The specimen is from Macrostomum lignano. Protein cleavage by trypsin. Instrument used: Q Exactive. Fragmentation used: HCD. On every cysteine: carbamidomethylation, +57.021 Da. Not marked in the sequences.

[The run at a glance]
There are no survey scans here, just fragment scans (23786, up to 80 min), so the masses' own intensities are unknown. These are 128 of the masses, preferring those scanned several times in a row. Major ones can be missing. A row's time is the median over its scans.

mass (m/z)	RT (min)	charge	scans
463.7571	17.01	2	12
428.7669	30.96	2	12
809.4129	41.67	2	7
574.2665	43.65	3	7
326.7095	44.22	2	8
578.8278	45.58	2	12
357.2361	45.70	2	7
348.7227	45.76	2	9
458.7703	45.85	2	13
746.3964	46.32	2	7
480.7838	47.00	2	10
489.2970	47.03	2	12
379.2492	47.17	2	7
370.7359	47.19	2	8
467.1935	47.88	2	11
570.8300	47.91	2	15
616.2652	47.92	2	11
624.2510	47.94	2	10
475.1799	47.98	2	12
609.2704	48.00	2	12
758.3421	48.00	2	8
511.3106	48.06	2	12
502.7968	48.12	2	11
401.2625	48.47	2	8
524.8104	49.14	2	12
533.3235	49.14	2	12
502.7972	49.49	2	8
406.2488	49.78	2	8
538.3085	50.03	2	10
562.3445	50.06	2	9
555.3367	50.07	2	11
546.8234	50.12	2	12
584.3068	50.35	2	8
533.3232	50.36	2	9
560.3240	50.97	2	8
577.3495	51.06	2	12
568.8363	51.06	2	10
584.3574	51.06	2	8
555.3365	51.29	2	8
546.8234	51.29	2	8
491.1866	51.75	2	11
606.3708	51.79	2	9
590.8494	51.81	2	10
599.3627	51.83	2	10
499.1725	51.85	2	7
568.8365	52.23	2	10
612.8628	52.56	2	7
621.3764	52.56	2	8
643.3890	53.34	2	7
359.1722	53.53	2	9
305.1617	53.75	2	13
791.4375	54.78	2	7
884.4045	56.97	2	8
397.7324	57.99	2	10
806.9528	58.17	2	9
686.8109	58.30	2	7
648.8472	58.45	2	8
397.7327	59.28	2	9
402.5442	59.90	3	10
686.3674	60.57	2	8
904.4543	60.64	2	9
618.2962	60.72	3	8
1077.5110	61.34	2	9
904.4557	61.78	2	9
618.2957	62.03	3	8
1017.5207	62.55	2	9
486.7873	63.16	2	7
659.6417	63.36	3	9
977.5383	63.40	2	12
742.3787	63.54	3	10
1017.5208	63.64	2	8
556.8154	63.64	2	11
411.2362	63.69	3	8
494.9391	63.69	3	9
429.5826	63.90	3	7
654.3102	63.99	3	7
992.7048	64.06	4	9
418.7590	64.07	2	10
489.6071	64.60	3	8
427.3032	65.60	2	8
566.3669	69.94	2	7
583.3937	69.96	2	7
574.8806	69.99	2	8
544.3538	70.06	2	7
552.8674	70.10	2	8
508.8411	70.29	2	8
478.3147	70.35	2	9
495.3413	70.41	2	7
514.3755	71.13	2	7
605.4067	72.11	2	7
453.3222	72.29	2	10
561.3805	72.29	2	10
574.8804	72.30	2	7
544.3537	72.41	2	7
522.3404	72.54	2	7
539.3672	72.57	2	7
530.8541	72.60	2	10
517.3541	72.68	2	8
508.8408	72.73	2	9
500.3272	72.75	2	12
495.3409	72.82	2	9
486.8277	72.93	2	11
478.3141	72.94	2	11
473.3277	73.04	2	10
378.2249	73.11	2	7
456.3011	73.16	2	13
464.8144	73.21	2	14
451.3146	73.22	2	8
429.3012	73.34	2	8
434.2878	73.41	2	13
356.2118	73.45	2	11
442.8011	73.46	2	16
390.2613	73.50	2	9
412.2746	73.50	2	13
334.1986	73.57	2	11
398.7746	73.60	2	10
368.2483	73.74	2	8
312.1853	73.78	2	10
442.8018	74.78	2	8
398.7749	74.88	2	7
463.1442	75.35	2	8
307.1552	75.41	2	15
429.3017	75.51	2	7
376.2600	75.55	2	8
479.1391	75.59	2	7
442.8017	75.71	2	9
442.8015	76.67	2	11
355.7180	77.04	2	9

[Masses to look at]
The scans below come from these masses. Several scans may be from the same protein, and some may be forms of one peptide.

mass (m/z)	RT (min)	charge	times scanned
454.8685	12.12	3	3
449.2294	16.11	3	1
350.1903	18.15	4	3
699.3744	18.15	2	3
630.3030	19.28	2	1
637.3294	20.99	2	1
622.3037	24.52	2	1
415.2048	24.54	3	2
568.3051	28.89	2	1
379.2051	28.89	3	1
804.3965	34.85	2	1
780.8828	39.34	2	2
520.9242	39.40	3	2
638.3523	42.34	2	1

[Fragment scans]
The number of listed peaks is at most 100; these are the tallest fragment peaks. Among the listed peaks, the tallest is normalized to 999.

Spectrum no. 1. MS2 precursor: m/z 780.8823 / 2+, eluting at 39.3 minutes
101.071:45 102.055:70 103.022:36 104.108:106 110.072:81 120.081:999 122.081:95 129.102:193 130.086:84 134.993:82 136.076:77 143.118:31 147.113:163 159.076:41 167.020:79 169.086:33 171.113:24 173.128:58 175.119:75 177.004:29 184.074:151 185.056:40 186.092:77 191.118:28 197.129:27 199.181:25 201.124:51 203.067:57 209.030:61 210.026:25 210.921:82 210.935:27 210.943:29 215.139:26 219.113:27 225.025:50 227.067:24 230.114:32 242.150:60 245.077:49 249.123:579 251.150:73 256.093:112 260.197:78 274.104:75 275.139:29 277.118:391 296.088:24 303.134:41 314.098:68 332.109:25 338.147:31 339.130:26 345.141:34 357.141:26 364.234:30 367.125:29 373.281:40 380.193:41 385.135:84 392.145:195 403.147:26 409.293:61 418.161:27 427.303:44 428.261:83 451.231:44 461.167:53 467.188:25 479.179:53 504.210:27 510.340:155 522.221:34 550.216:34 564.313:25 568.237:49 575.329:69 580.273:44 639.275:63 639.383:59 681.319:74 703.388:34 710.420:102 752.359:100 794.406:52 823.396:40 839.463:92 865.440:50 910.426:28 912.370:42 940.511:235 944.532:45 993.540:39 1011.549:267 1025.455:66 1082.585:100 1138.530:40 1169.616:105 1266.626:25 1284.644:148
Assignment: FEDSAATEAEHLIK [almost certain]
Protein: Reticulocalbin-3 (BOX15_Mlig024316g1, A0A267GP25)
Identified fragments: 102.055 [immonium E], 110.072 [immonium H], 120.081 [immonium F], 129.102 [y1-H2O], 130.086 [y1-NH3], 147.113 [y1], 159.076 [int. SA], 185.056 [int. DS-H2O], 203.067 [int. DS], 227.067 [int. ED-H2O], 230.114 [int. SAA], 245.077 [int. ED], 249.123 [a2], 251.150 [int. HL], 256.093 [int. DSA-H2O], 260.197 [y2], 274.104 [int. DSA], 277.118 [b2], 314.098 [int. EDS-H2O], 332.109 [int. EDS], 338.147 [int. AEH], 345.141 [int. DSAA], 364.234 [int. HLI], 373.281 [y3], 380.193 [int. EHL], 392.145 [b3], 403.147 [int. EDSA], 451.231 [int. AEHL], 461.167 [b4-H2O], 467.188 [int. EAEH], 479.179 [b4], 510.340 [y4], 522.221 [a5], 550.216 [b5], 639.383 [y5], 710.420 [y6], 839.463 [y7], 940.511 [y8], 993.540 [y9-H2O], 1011.549 [y9], 1082.585 [y10], 1169.616 [y11], 1266.626 [y12-H2O], 1284.644 [y12]

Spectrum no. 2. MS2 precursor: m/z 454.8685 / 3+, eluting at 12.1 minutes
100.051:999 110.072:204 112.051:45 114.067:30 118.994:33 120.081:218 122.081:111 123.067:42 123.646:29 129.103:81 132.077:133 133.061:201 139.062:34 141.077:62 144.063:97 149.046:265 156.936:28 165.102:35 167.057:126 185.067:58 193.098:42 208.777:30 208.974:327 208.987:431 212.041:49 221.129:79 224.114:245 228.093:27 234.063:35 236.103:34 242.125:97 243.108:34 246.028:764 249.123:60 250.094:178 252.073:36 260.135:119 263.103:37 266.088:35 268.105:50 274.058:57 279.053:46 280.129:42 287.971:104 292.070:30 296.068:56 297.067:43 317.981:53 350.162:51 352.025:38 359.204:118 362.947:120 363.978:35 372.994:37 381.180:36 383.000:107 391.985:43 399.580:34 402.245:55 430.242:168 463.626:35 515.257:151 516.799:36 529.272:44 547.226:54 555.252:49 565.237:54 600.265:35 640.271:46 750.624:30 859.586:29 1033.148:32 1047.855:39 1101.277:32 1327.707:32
Assignment: no reliable match

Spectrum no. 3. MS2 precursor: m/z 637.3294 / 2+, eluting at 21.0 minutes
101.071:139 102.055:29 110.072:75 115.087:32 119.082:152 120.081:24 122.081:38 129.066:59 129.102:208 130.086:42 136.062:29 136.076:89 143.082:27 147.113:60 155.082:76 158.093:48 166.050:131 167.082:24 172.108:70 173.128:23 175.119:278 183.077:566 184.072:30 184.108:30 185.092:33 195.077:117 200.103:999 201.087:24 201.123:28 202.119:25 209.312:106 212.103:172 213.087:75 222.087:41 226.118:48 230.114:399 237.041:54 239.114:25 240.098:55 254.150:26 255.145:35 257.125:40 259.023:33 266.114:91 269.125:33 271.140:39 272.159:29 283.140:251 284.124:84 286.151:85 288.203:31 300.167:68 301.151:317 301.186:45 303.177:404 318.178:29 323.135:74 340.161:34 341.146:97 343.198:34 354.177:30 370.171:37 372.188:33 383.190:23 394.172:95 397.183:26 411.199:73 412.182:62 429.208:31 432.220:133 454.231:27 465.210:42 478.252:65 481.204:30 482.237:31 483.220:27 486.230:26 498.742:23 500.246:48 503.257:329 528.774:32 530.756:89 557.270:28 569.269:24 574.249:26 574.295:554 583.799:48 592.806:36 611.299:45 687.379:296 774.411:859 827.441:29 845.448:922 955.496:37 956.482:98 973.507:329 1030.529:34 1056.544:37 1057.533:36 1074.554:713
Assignment: AQTQASLAAEQR [almost certain]
Protein: DUF4139 domain-containing protein (BOX15_Mlig000294g3, A0A267EXD7)
Identified fragments: 101.071 [immonium Q], 102.055 [immonium E], 115.087 [int. AA-CO], 143.082 [int. AA], 158.093 [y1-NH3], 172.108 [a2], 173.128 [int. SL-CO], 175.119 [y1], 183.077 [b2-NH3], 200.103 [b2], 201.087 [int. AE], 201.123 [int. SL], 202.119 [int. QT-CO], 212.103 [int. QT-H2O], 230.114 [int. QT], 254.150 [int. ASL-H2O], 272.159 [int. ASL], 283.140 [b3-H2O], 284.124 [b3-NH3], 286.151 [y2-NH3], 301.151 [b3], 303.177 [y2], 343.198 [int. ASLA], 411.199 [b4-H2O], 412.182 [b4-NH3], 429.208 [b4], 432.220 [y3], 478.252 [y9-H2O 2+], 482.237 [b5-H2O], 483.220 [b5-NH3], 486.230 [y4-NH3], 500.246 [b5], 503.257 [y4], 528.774 [y10-H2O 2+], 557.270 [y5-NH3], 569.269 [b6-H2O], 574.295 [y5], 592.806 [y11-H2O 2+], 687.379 [y6], 774.411 [y7], 827.441 [y8-H2O], 845.448 [y8], 955.496 [y9-H2O], 956.482 [y9-NH3], 973.507 [y9], 1056.544 [y10-H2O], 1057.533 [y10-NH3], 1074.554 [y10]

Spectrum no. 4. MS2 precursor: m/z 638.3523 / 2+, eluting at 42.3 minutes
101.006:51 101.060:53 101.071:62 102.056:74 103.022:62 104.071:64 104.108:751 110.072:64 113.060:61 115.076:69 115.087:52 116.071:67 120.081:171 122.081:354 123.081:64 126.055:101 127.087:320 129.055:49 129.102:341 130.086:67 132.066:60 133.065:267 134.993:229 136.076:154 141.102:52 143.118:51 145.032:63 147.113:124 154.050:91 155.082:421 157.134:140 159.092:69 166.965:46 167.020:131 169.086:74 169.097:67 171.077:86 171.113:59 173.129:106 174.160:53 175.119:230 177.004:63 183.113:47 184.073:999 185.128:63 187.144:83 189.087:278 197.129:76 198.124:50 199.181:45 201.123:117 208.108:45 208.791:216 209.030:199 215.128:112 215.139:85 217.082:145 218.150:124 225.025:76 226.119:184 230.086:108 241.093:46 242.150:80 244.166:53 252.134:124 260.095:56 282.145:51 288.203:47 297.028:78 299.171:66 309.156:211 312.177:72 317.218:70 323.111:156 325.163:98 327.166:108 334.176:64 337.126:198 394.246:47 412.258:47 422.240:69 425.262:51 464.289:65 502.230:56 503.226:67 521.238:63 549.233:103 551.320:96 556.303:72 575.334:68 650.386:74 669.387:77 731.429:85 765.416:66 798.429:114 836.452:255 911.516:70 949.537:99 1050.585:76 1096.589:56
Assignment: GPATIADVSFVAK [almost certain]
Protein: DUF4139 domain-containing protein (BOX15_Mlig000294g3, A0A267EXD7)
Identified fragments: 120.081 [immonium F], 127.087 [a2], 129.102 [y1-H2O], 130.086 [y1-NH3], 147.113 [y1], 155.082 [b2], 198.124 [a3], 201.123 [y2-NH3], 208.108 [b3-H2O], 218.150 [y2], 226.119 [b3], 299.171 [a4], 309.156 [b4-H2O], 317.218 [y3], 327.166 [b4], 334.176 [int. VSF], 422.240 [b5-H2O], 464.289 [y4], 551.320 [y5], 650.386 [y6], 765.416 [y7], 836.452 [y8], 949.537 [y9], 1050.585 [y10]

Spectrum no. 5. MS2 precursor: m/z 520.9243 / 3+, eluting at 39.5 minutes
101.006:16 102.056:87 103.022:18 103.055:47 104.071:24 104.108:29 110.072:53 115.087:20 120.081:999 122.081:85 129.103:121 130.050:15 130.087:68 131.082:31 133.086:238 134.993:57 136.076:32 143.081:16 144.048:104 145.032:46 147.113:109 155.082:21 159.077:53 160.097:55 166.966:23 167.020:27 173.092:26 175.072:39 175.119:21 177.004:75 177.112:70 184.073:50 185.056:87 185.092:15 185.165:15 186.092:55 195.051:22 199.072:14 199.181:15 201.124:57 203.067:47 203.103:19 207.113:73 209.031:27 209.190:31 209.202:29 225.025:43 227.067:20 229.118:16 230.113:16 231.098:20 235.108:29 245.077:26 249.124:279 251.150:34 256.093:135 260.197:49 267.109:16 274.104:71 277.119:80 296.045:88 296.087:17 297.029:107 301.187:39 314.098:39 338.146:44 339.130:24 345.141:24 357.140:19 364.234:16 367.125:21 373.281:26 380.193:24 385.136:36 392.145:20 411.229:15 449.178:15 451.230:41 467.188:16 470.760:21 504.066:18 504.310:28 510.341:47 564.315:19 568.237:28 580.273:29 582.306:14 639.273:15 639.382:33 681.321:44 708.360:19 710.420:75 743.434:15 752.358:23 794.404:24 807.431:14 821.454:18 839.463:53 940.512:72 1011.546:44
The same neutral mass as scan 1, in a different charge state and at about the same time. The peaks in common include that scan's y2, y3, y4, y5, y6, y7, y8 and y9.
Assignment: FEDSAATEAEHLIK [almost certain]
Protein: Reticulocalbin-3 (BOX15_Mlig024316g1, A0A267GP25)
Identified fragments: 102.056 [immonium E], 110.072 [immonium H], 120.081 [immonium F], 129.103 [y1-H2O], 130.087 [y1-NH3], 147.113 [y1], 230.113 [int. SAA], 249.124 [a2], 256.093 [int. DSA-H2O], 260.197 [y2], 274.104 [int. DSA], 277.119 [b2], 338.146 [int. AEH], 345.141 [int. DSAA], 364.234 [int. HLI], 373.281 [y3], 380.193 [int. EHL], 392.145 [b3], 411.229 [y7-H2O 2+], 451.230 [int. AEHL], 467.188 [int. EAEH], 470.760 [y8 2+], 510.341 [y4], 639.382 [y5], 710.420 [y6], 821.454 [y7-H2O], 839.463 [y7], 940.512 [y8], 1011.546 [y9]

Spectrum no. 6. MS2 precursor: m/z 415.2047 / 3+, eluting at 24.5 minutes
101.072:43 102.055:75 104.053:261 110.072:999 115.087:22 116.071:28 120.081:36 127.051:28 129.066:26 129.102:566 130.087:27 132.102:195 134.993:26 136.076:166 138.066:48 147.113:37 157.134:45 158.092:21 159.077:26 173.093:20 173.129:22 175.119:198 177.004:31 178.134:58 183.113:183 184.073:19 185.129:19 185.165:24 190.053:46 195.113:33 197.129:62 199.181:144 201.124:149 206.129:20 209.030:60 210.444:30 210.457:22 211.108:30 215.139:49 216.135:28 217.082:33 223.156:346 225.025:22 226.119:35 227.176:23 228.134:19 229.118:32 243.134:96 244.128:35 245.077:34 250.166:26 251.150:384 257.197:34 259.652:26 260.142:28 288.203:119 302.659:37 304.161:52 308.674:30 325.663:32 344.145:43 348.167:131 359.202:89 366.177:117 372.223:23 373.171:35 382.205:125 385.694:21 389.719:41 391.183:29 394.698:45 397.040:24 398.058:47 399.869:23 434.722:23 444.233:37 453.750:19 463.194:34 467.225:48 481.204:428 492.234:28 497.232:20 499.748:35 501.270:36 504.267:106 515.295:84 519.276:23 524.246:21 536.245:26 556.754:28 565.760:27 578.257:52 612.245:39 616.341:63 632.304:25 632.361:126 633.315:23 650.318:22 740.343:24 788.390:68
Assignment: HLDDMKKDEL [almost certain]
Protein: Reticulocalbin-3 (BOX15_Mlig024316g1, A0A267GP25)
Identified fragments: 102.055 [immonium E], 104.053 [immonium M], 110.072 [immonium H], 132.102 [y1], 201.124 [int. LD-CO], 216.135 [int. KD-CO], 217.082 [int. DE-CO], 223.156 [a2], 229.118 [int. LD], 243.134 [y2-H2O], 244.128 [int. KD], 245.077 [int. DE], 251.150 [b2], 257.197 [int. KK], 260.142 [int. MK], 344.145 [int. LDD], 348.167 [b3-H2O], 366.177 [b3], 372.223 [int. KKD], 373.171 [int. KDE], 382.205 [y6 2+], 434.722 [b7 2+], 463.194 [b4-H2O], 481.204 [b4], 492.234 [b8 2+], 497.232 [y8 2+], 501.270 [int. KKDE], 504.267 [y4], 556.754 [b9 2+], 612.245 [b5], 632.361 [y5], 740.343 [b6]

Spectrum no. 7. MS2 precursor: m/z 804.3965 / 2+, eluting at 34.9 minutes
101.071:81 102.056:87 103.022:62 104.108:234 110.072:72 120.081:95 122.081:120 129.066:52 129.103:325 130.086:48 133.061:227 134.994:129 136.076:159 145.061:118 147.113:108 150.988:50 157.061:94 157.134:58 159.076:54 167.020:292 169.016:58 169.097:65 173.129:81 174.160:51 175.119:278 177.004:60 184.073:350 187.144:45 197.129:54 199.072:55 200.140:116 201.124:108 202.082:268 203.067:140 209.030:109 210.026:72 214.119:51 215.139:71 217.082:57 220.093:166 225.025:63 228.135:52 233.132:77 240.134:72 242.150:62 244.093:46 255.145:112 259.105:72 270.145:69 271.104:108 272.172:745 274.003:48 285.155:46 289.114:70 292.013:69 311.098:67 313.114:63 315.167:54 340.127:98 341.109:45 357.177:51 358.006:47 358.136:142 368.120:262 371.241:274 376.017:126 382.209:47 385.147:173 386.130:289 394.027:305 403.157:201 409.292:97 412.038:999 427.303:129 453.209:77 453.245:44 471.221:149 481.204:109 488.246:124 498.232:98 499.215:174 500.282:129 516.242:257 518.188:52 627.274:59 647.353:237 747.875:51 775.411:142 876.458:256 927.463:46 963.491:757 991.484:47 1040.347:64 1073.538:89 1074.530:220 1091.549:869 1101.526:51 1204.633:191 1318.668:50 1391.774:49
Assignment: SGGSNIQSTQFEVPR isolated at M+1 [almost certain]
Protein: DUF4139 domain-containing protein (BOX15_Mlig000294g3, A0A267EXD7)
Identified fragments: 101.071 [immonium Q], 102.056 [immonium E], 120.081 [immonium F], 145.061 [b2], 175.119 [y1], 184.073 [b3-H2O], 197.129 [int. VP], 200.140 [int. NI-CO], 202.082 [b3], 228.135 [int. NI], 242.150 [int. IQ], 255.145 [y2-NH3], 259.105 [int. GSN], 271.104 [b4-H2O], 272.172 [y2], 289.114 [b4], 315.167 [int. SNI], 371.241 [y3], 385.147 [b5-H2O], 386.130 [b5-NH3], 403.157 [b5], 488.246 [a6], 498.232 [b6-H2O], 499.215 [b6-NH3], 500.282 [y4], 516.242 [b6], 627.274 [b7-NH3], 647.353 [y5], 775.411 [y6], 876.458 [y7], 963.491 [y8], 1073.538 [y9-H2O], 1074.530 [y9-NH3], 1091.549 [y9], 1204.633 [y10], 1318.668 [y11]

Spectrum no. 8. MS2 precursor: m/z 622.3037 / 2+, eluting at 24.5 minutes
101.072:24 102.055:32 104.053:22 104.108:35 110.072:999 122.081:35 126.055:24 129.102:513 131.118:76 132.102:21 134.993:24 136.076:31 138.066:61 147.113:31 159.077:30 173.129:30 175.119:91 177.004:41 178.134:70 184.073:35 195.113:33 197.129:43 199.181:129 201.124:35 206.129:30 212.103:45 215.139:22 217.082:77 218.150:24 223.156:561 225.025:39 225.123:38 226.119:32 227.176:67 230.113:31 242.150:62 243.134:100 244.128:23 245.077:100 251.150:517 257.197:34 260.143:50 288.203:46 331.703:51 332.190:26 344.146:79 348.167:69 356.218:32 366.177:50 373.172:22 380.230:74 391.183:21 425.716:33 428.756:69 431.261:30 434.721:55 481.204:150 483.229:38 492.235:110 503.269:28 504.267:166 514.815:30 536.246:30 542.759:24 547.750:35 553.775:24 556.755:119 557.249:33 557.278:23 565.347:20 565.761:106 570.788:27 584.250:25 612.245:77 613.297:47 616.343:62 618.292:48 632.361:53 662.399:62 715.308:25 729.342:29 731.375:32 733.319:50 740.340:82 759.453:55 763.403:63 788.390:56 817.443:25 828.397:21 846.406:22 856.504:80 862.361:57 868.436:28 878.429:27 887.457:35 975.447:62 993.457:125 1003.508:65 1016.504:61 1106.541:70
Same neutral mass as scan 6, at another charge and at about the same time. The peaks in common include scan 6's b5, b6, b7 2+, b8 2+, b9 2+, y1, y4 and y5.
Assignment: HLDDMKKDEL [almost certain]
Protein: Reticulocalbin-3 (BOX15_Mlig024316g1, A0A267GP25)
Identified fragments: 102.055 [immonium E], 104.053 [immonium M], 110.072 [immonium H], 132.102 [y1], 217.082 [int. DE-CO], 223.156 [a2], 243.134 [y2-H2O], 244.128 [int. KD], 245.077 [int. DE], 251.150 [b2], 257.197 [int. KK], 260.143 [int. MK], 344.146 [int. LDD], 348.167 [b3-H2O], 366.177 [b3], 373.172 [int. KDE], 425.716 [b7-H2O 2+], 434.721 [b7 2+], 481.204 [b4], 483.229 [b8-H2O 2+], 492.235 [b8 2+], 503.269 [int. DMKK], 504.267 [y4], 547.750 [b9-H2O 2+], 553.775 [y9 2+], 556.755 [b9 2+], 584.250 [a5], 612.245 [b5], 613.297 [parent-H2O 2+], 632.361 [y5], 740.340 [b6], 763.403 [y6], 868.436 [b7], 878.429 [y7], 975.447 [y8-H2O], 993.457 [y8], 1106.541 [y9]

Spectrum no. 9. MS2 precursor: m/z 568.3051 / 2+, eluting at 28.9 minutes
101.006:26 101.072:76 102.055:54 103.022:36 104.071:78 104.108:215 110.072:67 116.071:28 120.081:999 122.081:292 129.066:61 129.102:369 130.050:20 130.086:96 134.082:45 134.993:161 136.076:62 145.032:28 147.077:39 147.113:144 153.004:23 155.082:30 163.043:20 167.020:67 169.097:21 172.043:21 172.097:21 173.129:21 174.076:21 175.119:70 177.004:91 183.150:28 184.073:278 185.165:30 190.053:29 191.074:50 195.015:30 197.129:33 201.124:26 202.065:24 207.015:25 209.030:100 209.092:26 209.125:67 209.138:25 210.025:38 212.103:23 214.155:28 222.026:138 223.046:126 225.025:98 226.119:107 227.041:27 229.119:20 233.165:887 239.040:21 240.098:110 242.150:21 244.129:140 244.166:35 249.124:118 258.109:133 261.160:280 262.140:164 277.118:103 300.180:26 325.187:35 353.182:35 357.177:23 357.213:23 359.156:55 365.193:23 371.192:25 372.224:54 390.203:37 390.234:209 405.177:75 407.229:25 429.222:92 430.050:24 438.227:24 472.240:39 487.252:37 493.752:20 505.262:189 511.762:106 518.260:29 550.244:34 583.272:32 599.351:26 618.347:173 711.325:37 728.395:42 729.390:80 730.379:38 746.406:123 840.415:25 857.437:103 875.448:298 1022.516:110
Assignment: LFEQIDKDK [almost certain]
Protein: EF-hand domain-containing protein (A0A1I8FK80)
Identified fragments: 101.072 [immonium Q], 102.055 [immonium E], 120.081 [immonium F], 129.102 [y1-H2O], 130.086 [y1-NH3], 147.113 [y1], 201.124 [int. ID-CO], 214.155 [int. QI-CO], 229.119 [int. ID], 233.165 [a2], 240.098 [int. EQ-H2O], 242.150 [int. QI], 244.129 [y2-H2O], 249.124 [int. FE-CO], 258.109 [int. EQ], 261.160 [b2], 262.140 [y2], 277.118 [int. FE], 353.182 [int. EQI-H2O], 357.177 [int. QID], 357.213 [int. IDK], 359.156 [int. DKD], 365.193 [y6-NH3 2+], 371.192 [int. EQI], 372.224 [y3-H2O], 390.203 [b3], 390.234 [y3], 405.177 [int. FEQ], 429.222 [b7-NH3 2+], 438.227 [y7 2+], 472.240 [int. IDKD], 487.252 [y4-H2O], 505.262 [y4], 511.762 [y8 2+], 518.260 [b4], 618.347 [y5], 728.395 [y6-H2O], 746.406 [y6], 857.437 [b7-NH3], 875.448 [y7], 1022.516 [y8]

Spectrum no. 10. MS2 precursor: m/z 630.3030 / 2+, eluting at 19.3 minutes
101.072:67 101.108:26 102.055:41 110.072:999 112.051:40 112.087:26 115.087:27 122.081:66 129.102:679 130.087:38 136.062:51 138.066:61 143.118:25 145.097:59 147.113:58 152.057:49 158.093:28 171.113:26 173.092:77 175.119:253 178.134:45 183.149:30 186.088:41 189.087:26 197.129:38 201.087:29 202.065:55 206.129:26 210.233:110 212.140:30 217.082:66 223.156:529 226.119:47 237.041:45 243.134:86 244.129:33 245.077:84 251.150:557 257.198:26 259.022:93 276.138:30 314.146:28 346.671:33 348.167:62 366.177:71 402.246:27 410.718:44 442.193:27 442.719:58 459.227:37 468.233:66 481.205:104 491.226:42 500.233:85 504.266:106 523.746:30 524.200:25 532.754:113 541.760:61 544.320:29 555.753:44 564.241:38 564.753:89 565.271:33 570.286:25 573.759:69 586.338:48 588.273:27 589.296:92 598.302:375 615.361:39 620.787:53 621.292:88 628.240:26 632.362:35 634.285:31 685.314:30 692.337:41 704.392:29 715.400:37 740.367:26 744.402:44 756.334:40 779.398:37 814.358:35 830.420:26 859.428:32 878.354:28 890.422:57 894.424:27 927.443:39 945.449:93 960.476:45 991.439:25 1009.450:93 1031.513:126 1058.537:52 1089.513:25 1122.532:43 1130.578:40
Compared with scan 8, this peptide measures about 16.00 Da heavier. Shared peaks include scan 8's b2, b3, b4, y4 and y5. Shifted by that mass, divided by the ion's charge: that scan's b5 to 628.240, b6 to 756.334, b7 2+ to 442.719, b8 2+ to 500.233, b9 2+ to 564.753.
Assignment: HLDDM(ox)KKDEL [almost certain]
Protein: Reticulocalbin-3 (BOX15_Mlig024316g1, A0A267GP25)
Identified fragments: 101.108 [immonium K], 102.055 [immonium E], 110.072 [immonium H], 217.082 [int. DE-CO], 223.156 [a2], 243.134 [y2-H2O], 244.129 [int. KD], 245.077 [int. DE], 251.150 [b2], 257.198 [int. KK], 276.138 [int. M(ox)K], 348.167 [b3-H2O], 366.177 [b3], 442.719 [b7 2+], 481.205 [b4], 491.226 [b8-H2O 2+], 500.233 [b8 2+], 504.266 [y4], 555.753 [b9-H2O 2+], 564.241 [b5-CH4SO], 564.753 [b9 2+], 598.302 [parent-CH4SO 2+], 621.292 [parent-H2O 2+], 628.240 [b5], 632.362 [y5], 692.337 [b6-CH4SO], 715.400 [y6-CH4SO], 756.334 [b6], 779.398 [y6], 830.420 [y7-CH4SO], 894.424 [y7], 945.449 [y8-CH4SO], 991.439 [y8-H2O], 1009.450 [y8], 1058.537 [y9-CH4SO], 1122.532 [y9]

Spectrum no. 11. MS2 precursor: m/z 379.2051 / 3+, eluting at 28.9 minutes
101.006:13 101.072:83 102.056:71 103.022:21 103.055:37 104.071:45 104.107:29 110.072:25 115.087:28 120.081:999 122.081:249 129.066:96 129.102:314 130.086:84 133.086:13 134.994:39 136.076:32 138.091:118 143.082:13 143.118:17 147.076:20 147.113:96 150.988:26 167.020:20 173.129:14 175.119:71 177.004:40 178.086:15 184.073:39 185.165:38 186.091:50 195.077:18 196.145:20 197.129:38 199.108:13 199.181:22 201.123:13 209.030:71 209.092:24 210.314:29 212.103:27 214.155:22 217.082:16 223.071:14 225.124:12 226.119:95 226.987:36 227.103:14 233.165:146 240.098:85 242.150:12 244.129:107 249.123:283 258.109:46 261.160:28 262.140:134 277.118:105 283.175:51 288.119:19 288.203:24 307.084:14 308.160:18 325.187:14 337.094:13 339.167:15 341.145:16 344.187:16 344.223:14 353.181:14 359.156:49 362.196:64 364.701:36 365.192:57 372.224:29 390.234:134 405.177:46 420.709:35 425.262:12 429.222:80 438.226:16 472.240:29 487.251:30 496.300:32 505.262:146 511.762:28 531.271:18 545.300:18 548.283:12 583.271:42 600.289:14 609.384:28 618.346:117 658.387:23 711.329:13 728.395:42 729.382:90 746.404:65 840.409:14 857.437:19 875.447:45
The same neutral mass as scan 9, in a different charge state and at about the same time. The peaks in common include that scan's y2, y3, y4, y5, y6, y7, y7 2+ and y8 2+.
Assignment: LFEQIDKDK [almost certain]
Protein: EF-hand domain-containing protein (A0A1I8FK80)
Identified fragments: 101.072 [immonium Q], 102.056 [immonium E], 120.081 [immonium F], 129.102 [y1-H2O], 130.086 [y1-NH3], 147.113 [y1], 214.155 [int. QI-CO], 233.165 [a2], 240.098 [int. EQ-H2O], 242.150 [int. QI], 244.129 [y2-H2O], 249.123 [int. FE-CO], 258.109 [int. EQ], 261.160 [b2], 262.140 [y2], 277.118 [int. FE], 359.156 [int. DKD], 364.701 [y6-H2O 2+], 365.192 [y6-NH3 2+], 372.224 [y3-H2O], 390.234 [y3], 405.177 [int. FEQ], 429.222 [b7-NH3 2+], 438.226 [y7 2+], 472.240 [int. IDKD], 487.251 [y4-H2O], 505.262 [y4], 511.762 [y8 2+], 618.346 [y5], 728.395 [y6-H2O], 729.382 [y6-NH3], 746.404 [y6], 857.437 [b7-NH3], 875.447 [y7]

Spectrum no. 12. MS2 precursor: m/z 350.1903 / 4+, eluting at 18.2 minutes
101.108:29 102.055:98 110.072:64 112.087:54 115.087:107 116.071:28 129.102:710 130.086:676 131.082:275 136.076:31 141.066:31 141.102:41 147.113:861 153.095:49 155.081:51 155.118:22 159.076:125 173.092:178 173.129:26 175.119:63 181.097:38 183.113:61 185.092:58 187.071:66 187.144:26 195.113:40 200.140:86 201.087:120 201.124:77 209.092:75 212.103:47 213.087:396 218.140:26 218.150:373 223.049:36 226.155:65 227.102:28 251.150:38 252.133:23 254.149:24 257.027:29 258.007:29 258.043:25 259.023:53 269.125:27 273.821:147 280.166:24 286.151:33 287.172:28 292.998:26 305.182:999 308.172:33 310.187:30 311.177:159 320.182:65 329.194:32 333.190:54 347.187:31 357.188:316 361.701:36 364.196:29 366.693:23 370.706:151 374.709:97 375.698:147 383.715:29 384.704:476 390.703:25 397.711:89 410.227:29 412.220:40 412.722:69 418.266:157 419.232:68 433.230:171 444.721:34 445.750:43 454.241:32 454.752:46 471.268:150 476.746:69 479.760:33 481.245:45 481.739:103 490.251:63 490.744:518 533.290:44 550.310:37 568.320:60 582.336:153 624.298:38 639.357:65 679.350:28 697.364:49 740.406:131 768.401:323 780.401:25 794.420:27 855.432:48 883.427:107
Assignment: AERPKGEPDISAK [almost certain]
Protein: Reticulocalbin-3 (BOX15_Mlig024316g1, A0A267GP25)
Identified fragments: 101.108 [immonium K], 102.055 [immonium E], 112.087 [immonium R-NH3], 129.102 [y1-H2O], 130.086 [y1-NH3], 131.082 [int. SA-CO], 141.066 [int. SA-H2O], 147.113 [y1], 153.095 [y3 2+], 159.076 [int. SA], 173.092 [a2], 185.092 [int. PD-CO], 187.071 [int. GE], 200.140 [y2-H2O], 201.087 [b2], 201.124 [y2-NH3], 209.092 [int. EP-H2O], 213.087 [int. PD], 218.150 [y2], 226.155 [int. PK], 227.102 [int. EP], 286.151 [int. ER], 287.172 [y3-H2O], 305.182 [y3], 311.177 [b6-H2O 2+], 320.182 [b6 2+], 329.194 [a3], 357.188 [b3], 375.698 [b7-H2O 2+], 384.704 [b7 2+], 412.220 [int. PKGE], 418.266 [y4], 433.230 [b8 2+], 454.241 [b4], 481.739 [b9-H2O 2+], 490.744 [b9 2+], 533.290 [y5], 582.336 [b5], 624.298 [int. PKGEPD], 639.357 [b6], 740.406 [a7], 768.401 [b7]

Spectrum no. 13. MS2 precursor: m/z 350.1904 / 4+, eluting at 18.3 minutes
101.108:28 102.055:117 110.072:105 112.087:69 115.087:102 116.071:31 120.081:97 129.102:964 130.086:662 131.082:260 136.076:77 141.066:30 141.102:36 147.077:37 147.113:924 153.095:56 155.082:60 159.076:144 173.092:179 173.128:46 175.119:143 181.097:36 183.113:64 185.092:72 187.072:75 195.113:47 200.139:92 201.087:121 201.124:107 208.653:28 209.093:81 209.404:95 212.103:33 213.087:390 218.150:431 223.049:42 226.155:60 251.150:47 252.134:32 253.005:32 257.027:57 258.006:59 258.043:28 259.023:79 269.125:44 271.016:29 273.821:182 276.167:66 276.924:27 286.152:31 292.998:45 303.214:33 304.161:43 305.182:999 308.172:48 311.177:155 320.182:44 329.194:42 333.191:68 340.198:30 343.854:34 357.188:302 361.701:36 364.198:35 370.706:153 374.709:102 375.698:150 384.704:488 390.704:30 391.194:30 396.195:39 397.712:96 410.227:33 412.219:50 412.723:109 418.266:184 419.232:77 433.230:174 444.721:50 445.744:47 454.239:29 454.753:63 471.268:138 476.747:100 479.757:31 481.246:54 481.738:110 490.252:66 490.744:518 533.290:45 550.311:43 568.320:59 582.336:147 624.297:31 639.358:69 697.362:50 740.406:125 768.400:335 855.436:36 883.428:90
The same precursor as scan 12 and at about the same time. The peaks in common include scan 12's b8 2+, b9 2+, y1, y2, y3, y3 2+, y4 and y5.
Assignment: AERPKGEPDISAK [almost certain]
Protein: Reticulocalbin-3 (BOX15_Mlig024316g1, A0A267GP25)
Identified fragments: 101.108 [immonium K], 102.055 [immonium E], 112.087 [immonium R-NH3], 129.102 [y1-H2O], 130.086 [y1-NH3], 131.082 [int. SA-CO], 141.066 [int. SA-H2O], 147.113 [y1], 153.095 [y3 2+], 159.076 [int. SA], 173.092 [a2], 185.092 [int. PD-CO], 187.072 [int. GE], 200.139 [y2-H2O], 201.087 [b2], 201.124 [y2-NH3], 213.087 [int. PD], 218.150 [y2], 226.155 [int. PK], 286.152 [int. ER], 305.182 [y3], 311.177 [b6-H2O 2+], 320.182 [b6 2+], 329.194 [a3], 357.188 [b3], 375.698 [b7-H2O 2+], 384.704 [b7 2+], 412.219 [int. PKGE], 418.266 [y4], 433.230 [b8 2+], 454.239 [b4], 481.738 [b9-H2O 2+], 490.744 [b9 2+], 533.290 [y5], 582.336 [b5], 624.297 [int. PKGEPD], 639.358 [b6], 740.406 [a7], 768.400 [b7]

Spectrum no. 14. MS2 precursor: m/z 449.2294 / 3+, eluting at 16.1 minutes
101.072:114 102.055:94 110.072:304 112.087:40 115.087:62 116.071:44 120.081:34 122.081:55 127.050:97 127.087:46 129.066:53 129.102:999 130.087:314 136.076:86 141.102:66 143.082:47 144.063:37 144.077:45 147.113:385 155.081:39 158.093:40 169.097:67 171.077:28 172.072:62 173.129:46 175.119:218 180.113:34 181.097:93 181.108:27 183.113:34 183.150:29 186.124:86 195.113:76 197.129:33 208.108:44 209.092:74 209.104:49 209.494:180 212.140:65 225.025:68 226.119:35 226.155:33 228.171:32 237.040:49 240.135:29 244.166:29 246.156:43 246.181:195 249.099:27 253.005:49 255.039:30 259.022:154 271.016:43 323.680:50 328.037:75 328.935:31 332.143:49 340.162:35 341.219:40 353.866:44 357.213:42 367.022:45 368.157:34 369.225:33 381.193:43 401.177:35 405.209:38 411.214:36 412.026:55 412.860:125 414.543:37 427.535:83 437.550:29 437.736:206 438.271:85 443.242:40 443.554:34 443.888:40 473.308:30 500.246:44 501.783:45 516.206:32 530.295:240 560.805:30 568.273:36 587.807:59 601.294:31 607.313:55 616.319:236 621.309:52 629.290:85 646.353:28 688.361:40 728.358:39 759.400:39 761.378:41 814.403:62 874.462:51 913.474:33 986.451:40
Assignment: NGDGKLDRDEVK [almost certain]
Protein: Reticulocalbin-3 (BOX15_Mlig024316g1, A0A267GP25)
Identified fragments: 102.055 [immonium E], 112.087 [immonium R-NH3], 129.102 [y1-H2O], 130.087 [y1-NH3], 144.077 [a2], 147.113 [y1], 172.072 [b2], 228.171 [y2-H2O], 246.181 [y2], 323.680 [y5 2+], 353.866 [y9 3+], 357.213 [y3-H2O], 381.193 [y6 2+], 401.177 [int. RDE], 411.214 [y11 3+], 437.736 [y7 2+], 443.554 [parent-NH3 3+], 443.888 [parent-NH3 3+ isotope], 500.246 [int. LDRD], 501.783 [y8 2+], 516.206 [int. DRDE], 530.295 [y9 2+], 568.273 [b6-NH3], 587.807 [y10 2+], 607.313 [y11-H2O 2+], 616.319 [y11 2+], 646.353 [y5], 761.378 [y6], 874.462 [y7]

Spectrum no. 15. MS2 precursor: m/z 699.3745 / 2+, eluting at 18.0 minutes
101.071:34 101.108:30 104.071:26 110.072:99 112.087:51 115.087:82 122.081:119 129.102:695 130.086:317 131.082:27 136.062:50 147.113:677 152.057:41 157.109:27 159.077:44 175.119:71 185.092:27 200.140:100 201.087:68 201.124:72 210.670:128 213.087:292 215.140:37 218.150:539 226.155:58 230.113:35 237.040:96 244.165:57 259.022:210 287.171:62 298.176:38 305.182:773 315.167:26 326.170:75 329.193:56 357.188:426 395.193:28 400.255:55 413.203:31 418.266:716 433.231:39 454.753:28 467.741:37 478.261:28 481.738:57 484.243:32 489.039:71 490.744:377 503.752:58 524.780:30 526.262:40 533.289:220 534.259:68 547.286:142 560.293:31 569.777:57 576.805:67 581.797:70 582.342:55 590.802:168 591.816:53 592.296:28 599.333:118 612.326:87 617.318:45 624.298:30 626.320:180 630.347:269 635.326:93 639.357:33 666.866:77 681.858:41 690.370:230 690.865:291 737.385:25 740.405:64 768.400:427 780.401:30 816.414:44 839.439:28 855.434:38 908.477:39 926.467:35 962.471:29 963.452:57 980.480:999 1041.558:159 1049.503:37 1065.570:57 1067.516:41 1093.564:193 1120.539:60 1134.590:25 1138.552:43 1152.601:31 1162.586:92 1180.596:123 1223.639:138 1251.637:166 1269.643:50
Same neutral mass as scan 13, at another charge and at about the same time. Shared peaks include scan 13's b7, b8 2+, b9 2+, y1, y2, y3, y4 and y5.
Assignment: AERPKGEPDISAK [almost certain]
Protein: Reticulocalbin-3 (BOX15_Mlig024316g1, A0A267GP25)
Identified fragments: 101.108 [immonium K], 112.087 [immonium R-NH3], 129.102 [y1-H2O], 130.086 [y1-NH3], 131.082 [int. SA-CO], 147.113 [y1], 159.077 [int. SA], 185.092 [int. PD-CO], 200.140 [y2-H2O], 201.087 [b2], 201.124 [y2-NH3], 213.087 [int. PD], 218.150 [y2], 226.155 [int. PK], 287.171 [y3-H2O], 305.182 [y3], 315.167 [int. KGE], 326.170 [int. PDI], 329.193 [a3], 357.188 [b3], 400.255 [y4-H2O], 413.203 [int. PDIS], 418.266 [y4], 433.231 [b8 2+], 481.738 [b9-H2O 2+], 484.243 [int. PDISA], 490.744 [b9 2+], 533.289 [y5], 547.286 [b10 2+], 581.797 [b11-H2O 2+], 590.802 [b11 2+], 599.333 [y11 2+], 617.318 [b12-H2O 2+], 624.298 [int. PKGEPD], 626.320 [b12 2+], 630.347 [y6], 639.357 [b6], 690.370 [parent-H2O 2+], 690.865 [parent-NH3 2+], 740.405 [a7], 768.400 [b7], 816.414 [y8], 962.471 [b9-H2O], 963.452 [b9-NH3], 980.480 [b9], 1041.558 [y10], 1065.570 [a10], 1093.564 [b10], 1152.601 [a11], 1162.586 [b11-H2O], 1180.596 [b11], 1223.639 [a12], 1251.637 [b12]

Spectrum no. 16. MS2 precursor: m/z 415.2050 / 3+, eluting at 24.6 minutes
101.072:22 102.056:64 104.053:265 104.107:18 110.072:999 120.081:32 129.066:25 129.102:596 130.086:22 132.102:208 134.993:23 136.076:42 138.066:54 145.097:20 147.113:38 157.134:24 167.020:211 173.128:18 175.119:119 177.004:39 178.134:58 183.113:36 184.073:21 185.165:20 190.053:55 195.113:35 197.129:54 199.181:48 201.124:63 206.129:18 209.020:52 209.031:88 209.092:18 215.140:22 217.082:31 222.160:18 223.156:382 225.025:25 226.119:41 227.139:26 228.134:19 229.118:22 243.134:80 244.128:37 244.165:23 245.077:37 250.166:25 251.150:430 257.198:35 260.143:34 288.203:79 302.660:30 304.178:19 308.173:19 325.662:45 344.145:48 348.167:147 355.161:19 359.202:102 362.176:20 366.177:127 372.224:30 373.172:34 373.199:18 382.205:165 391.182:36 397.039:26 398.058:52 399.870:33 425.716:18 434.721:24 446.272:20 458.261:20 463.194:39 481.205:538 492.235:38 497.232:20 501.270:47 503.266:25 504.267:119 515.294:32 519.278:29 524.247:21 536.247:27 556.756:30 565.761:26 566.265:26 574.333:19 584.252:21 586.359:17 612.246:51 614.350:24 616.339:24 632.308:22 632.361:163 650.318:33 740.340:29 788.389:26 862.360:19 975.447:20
Same neutral mass as scan 8, at another charge and at about the same time. The peaks in common include that scan's b5, b6, b7 2+, b8 2+, b9 2+, y1, y4 and y5.
Assignment: HLDDMKKDEL [almost certain]
Protein: Reticulocalbin-3 (BOX15_Mlig024316g1, A0A267GP25)
Identified fragments: 102.056 [immonium E], 104.053 [immonium M], 110.072 [immonium H], 132.102 [y1], 201.124 [int. LD-CO], 217.082 [int. DE-CO], 223.156 [a2], 229.118 [int. LD], 243.134 [y2-H2O], 244.128 [int. KD], 245.077 [int. DE], 251.150 [b2], 257.198 [int. KK], 260.143 [int. MK], 308.173 [y5-NH3 2+], 344.145 [int. LDD], 348.167 [b3-H2O], 355.161 [int. KDE-H2O], 366.177 [b3], 372.224 [int. KKD], 373.172 [int. KDE], 373.199 [y6-H2O 2+], 382.205 [y6 2+], 425.716 [b7-H2O 2+], 434.721 [b7 2+], 463.194 [b4-H2O], 481.205 [b4], 492.235 [b8 2+], 497.232 [y8 2+], 501.270 [int. KKDE], 503.266 [int. DMKK], 504.267 [y4], 556.756 [b9 2+], 584.252 [a5], 612.246 [b5], 614.350 [y5-H2O], 632.361 [y5], 740.340 [b6], 975.447 [y8-H2O]

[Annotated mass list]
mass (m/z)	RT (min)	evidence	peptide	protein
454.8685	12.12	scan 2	no label	-
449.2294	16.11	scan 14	NGDGKLDRDEVK	Reticulocalbin-3 (A0A267GP25)
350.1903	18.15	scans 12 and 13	AERPKGEPDISAK	Reticulocalbin-3 (A0A267GP25)
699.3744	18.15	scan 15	AERPKGEPDISAK	Reticulocalbin-3 (A0A267GP25)
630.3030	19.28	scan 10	HLDDM(ox)KKDEL	Reticulocalbin-3 (A0A267GP25)
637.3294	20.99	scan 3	AQTQASLAAEQR	DUF4139 domain-containing protein (A0A267EXD7)
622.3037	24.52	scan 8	HLDDMKKDEL	Reticulocalbin-3 (A0A267GP25)
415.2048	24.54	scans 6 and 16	HLDDMKKDEL	Reticulocalbin-3 (A0A267GP25)
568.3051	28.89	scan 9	LFEQIDKDK	EF-hand domain-containing protein (A0A1I8FK80)
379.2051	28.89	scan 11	LFEQIDKDK	EF-hand domain-containing protein (A0A1I8FK80)
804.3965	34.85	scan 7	SGGSNIQSTQFEVPR isolated at M+1	DUF4139 domain-containing protein (A0A267EXD7)
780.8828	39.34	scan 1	FEDSAATEAEHLIK	Reticulocalbin-3 (A0A267GP25)
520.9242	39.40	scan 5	FEDSAATEAEHLIK	Reticulocalbin-3 (A0A267GP25)
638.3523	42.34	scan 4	GPATIADVSFVAK	DUF4139 domain-containing protein (A0A267EXD7)

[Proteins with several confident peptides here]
- Scans 1, 5, 6, 8, 10, 12, 13, 14, 15 and 16: 4 peptides of Reticulocalbin-3 (BOX15_Mlig024316g1, A0A267GP25). These scans cover residues 24-36, 247-258, 265-278 and 311-320 of its 320 residues.
- Scans 3, 4 and 7: 3 peptides of DUF4139 domain-containing protein (BOX15_Mlig000294g3, A0A267EXD7). These scans cover residues 80-92, 106-117 and 412-426 of its 631 residues.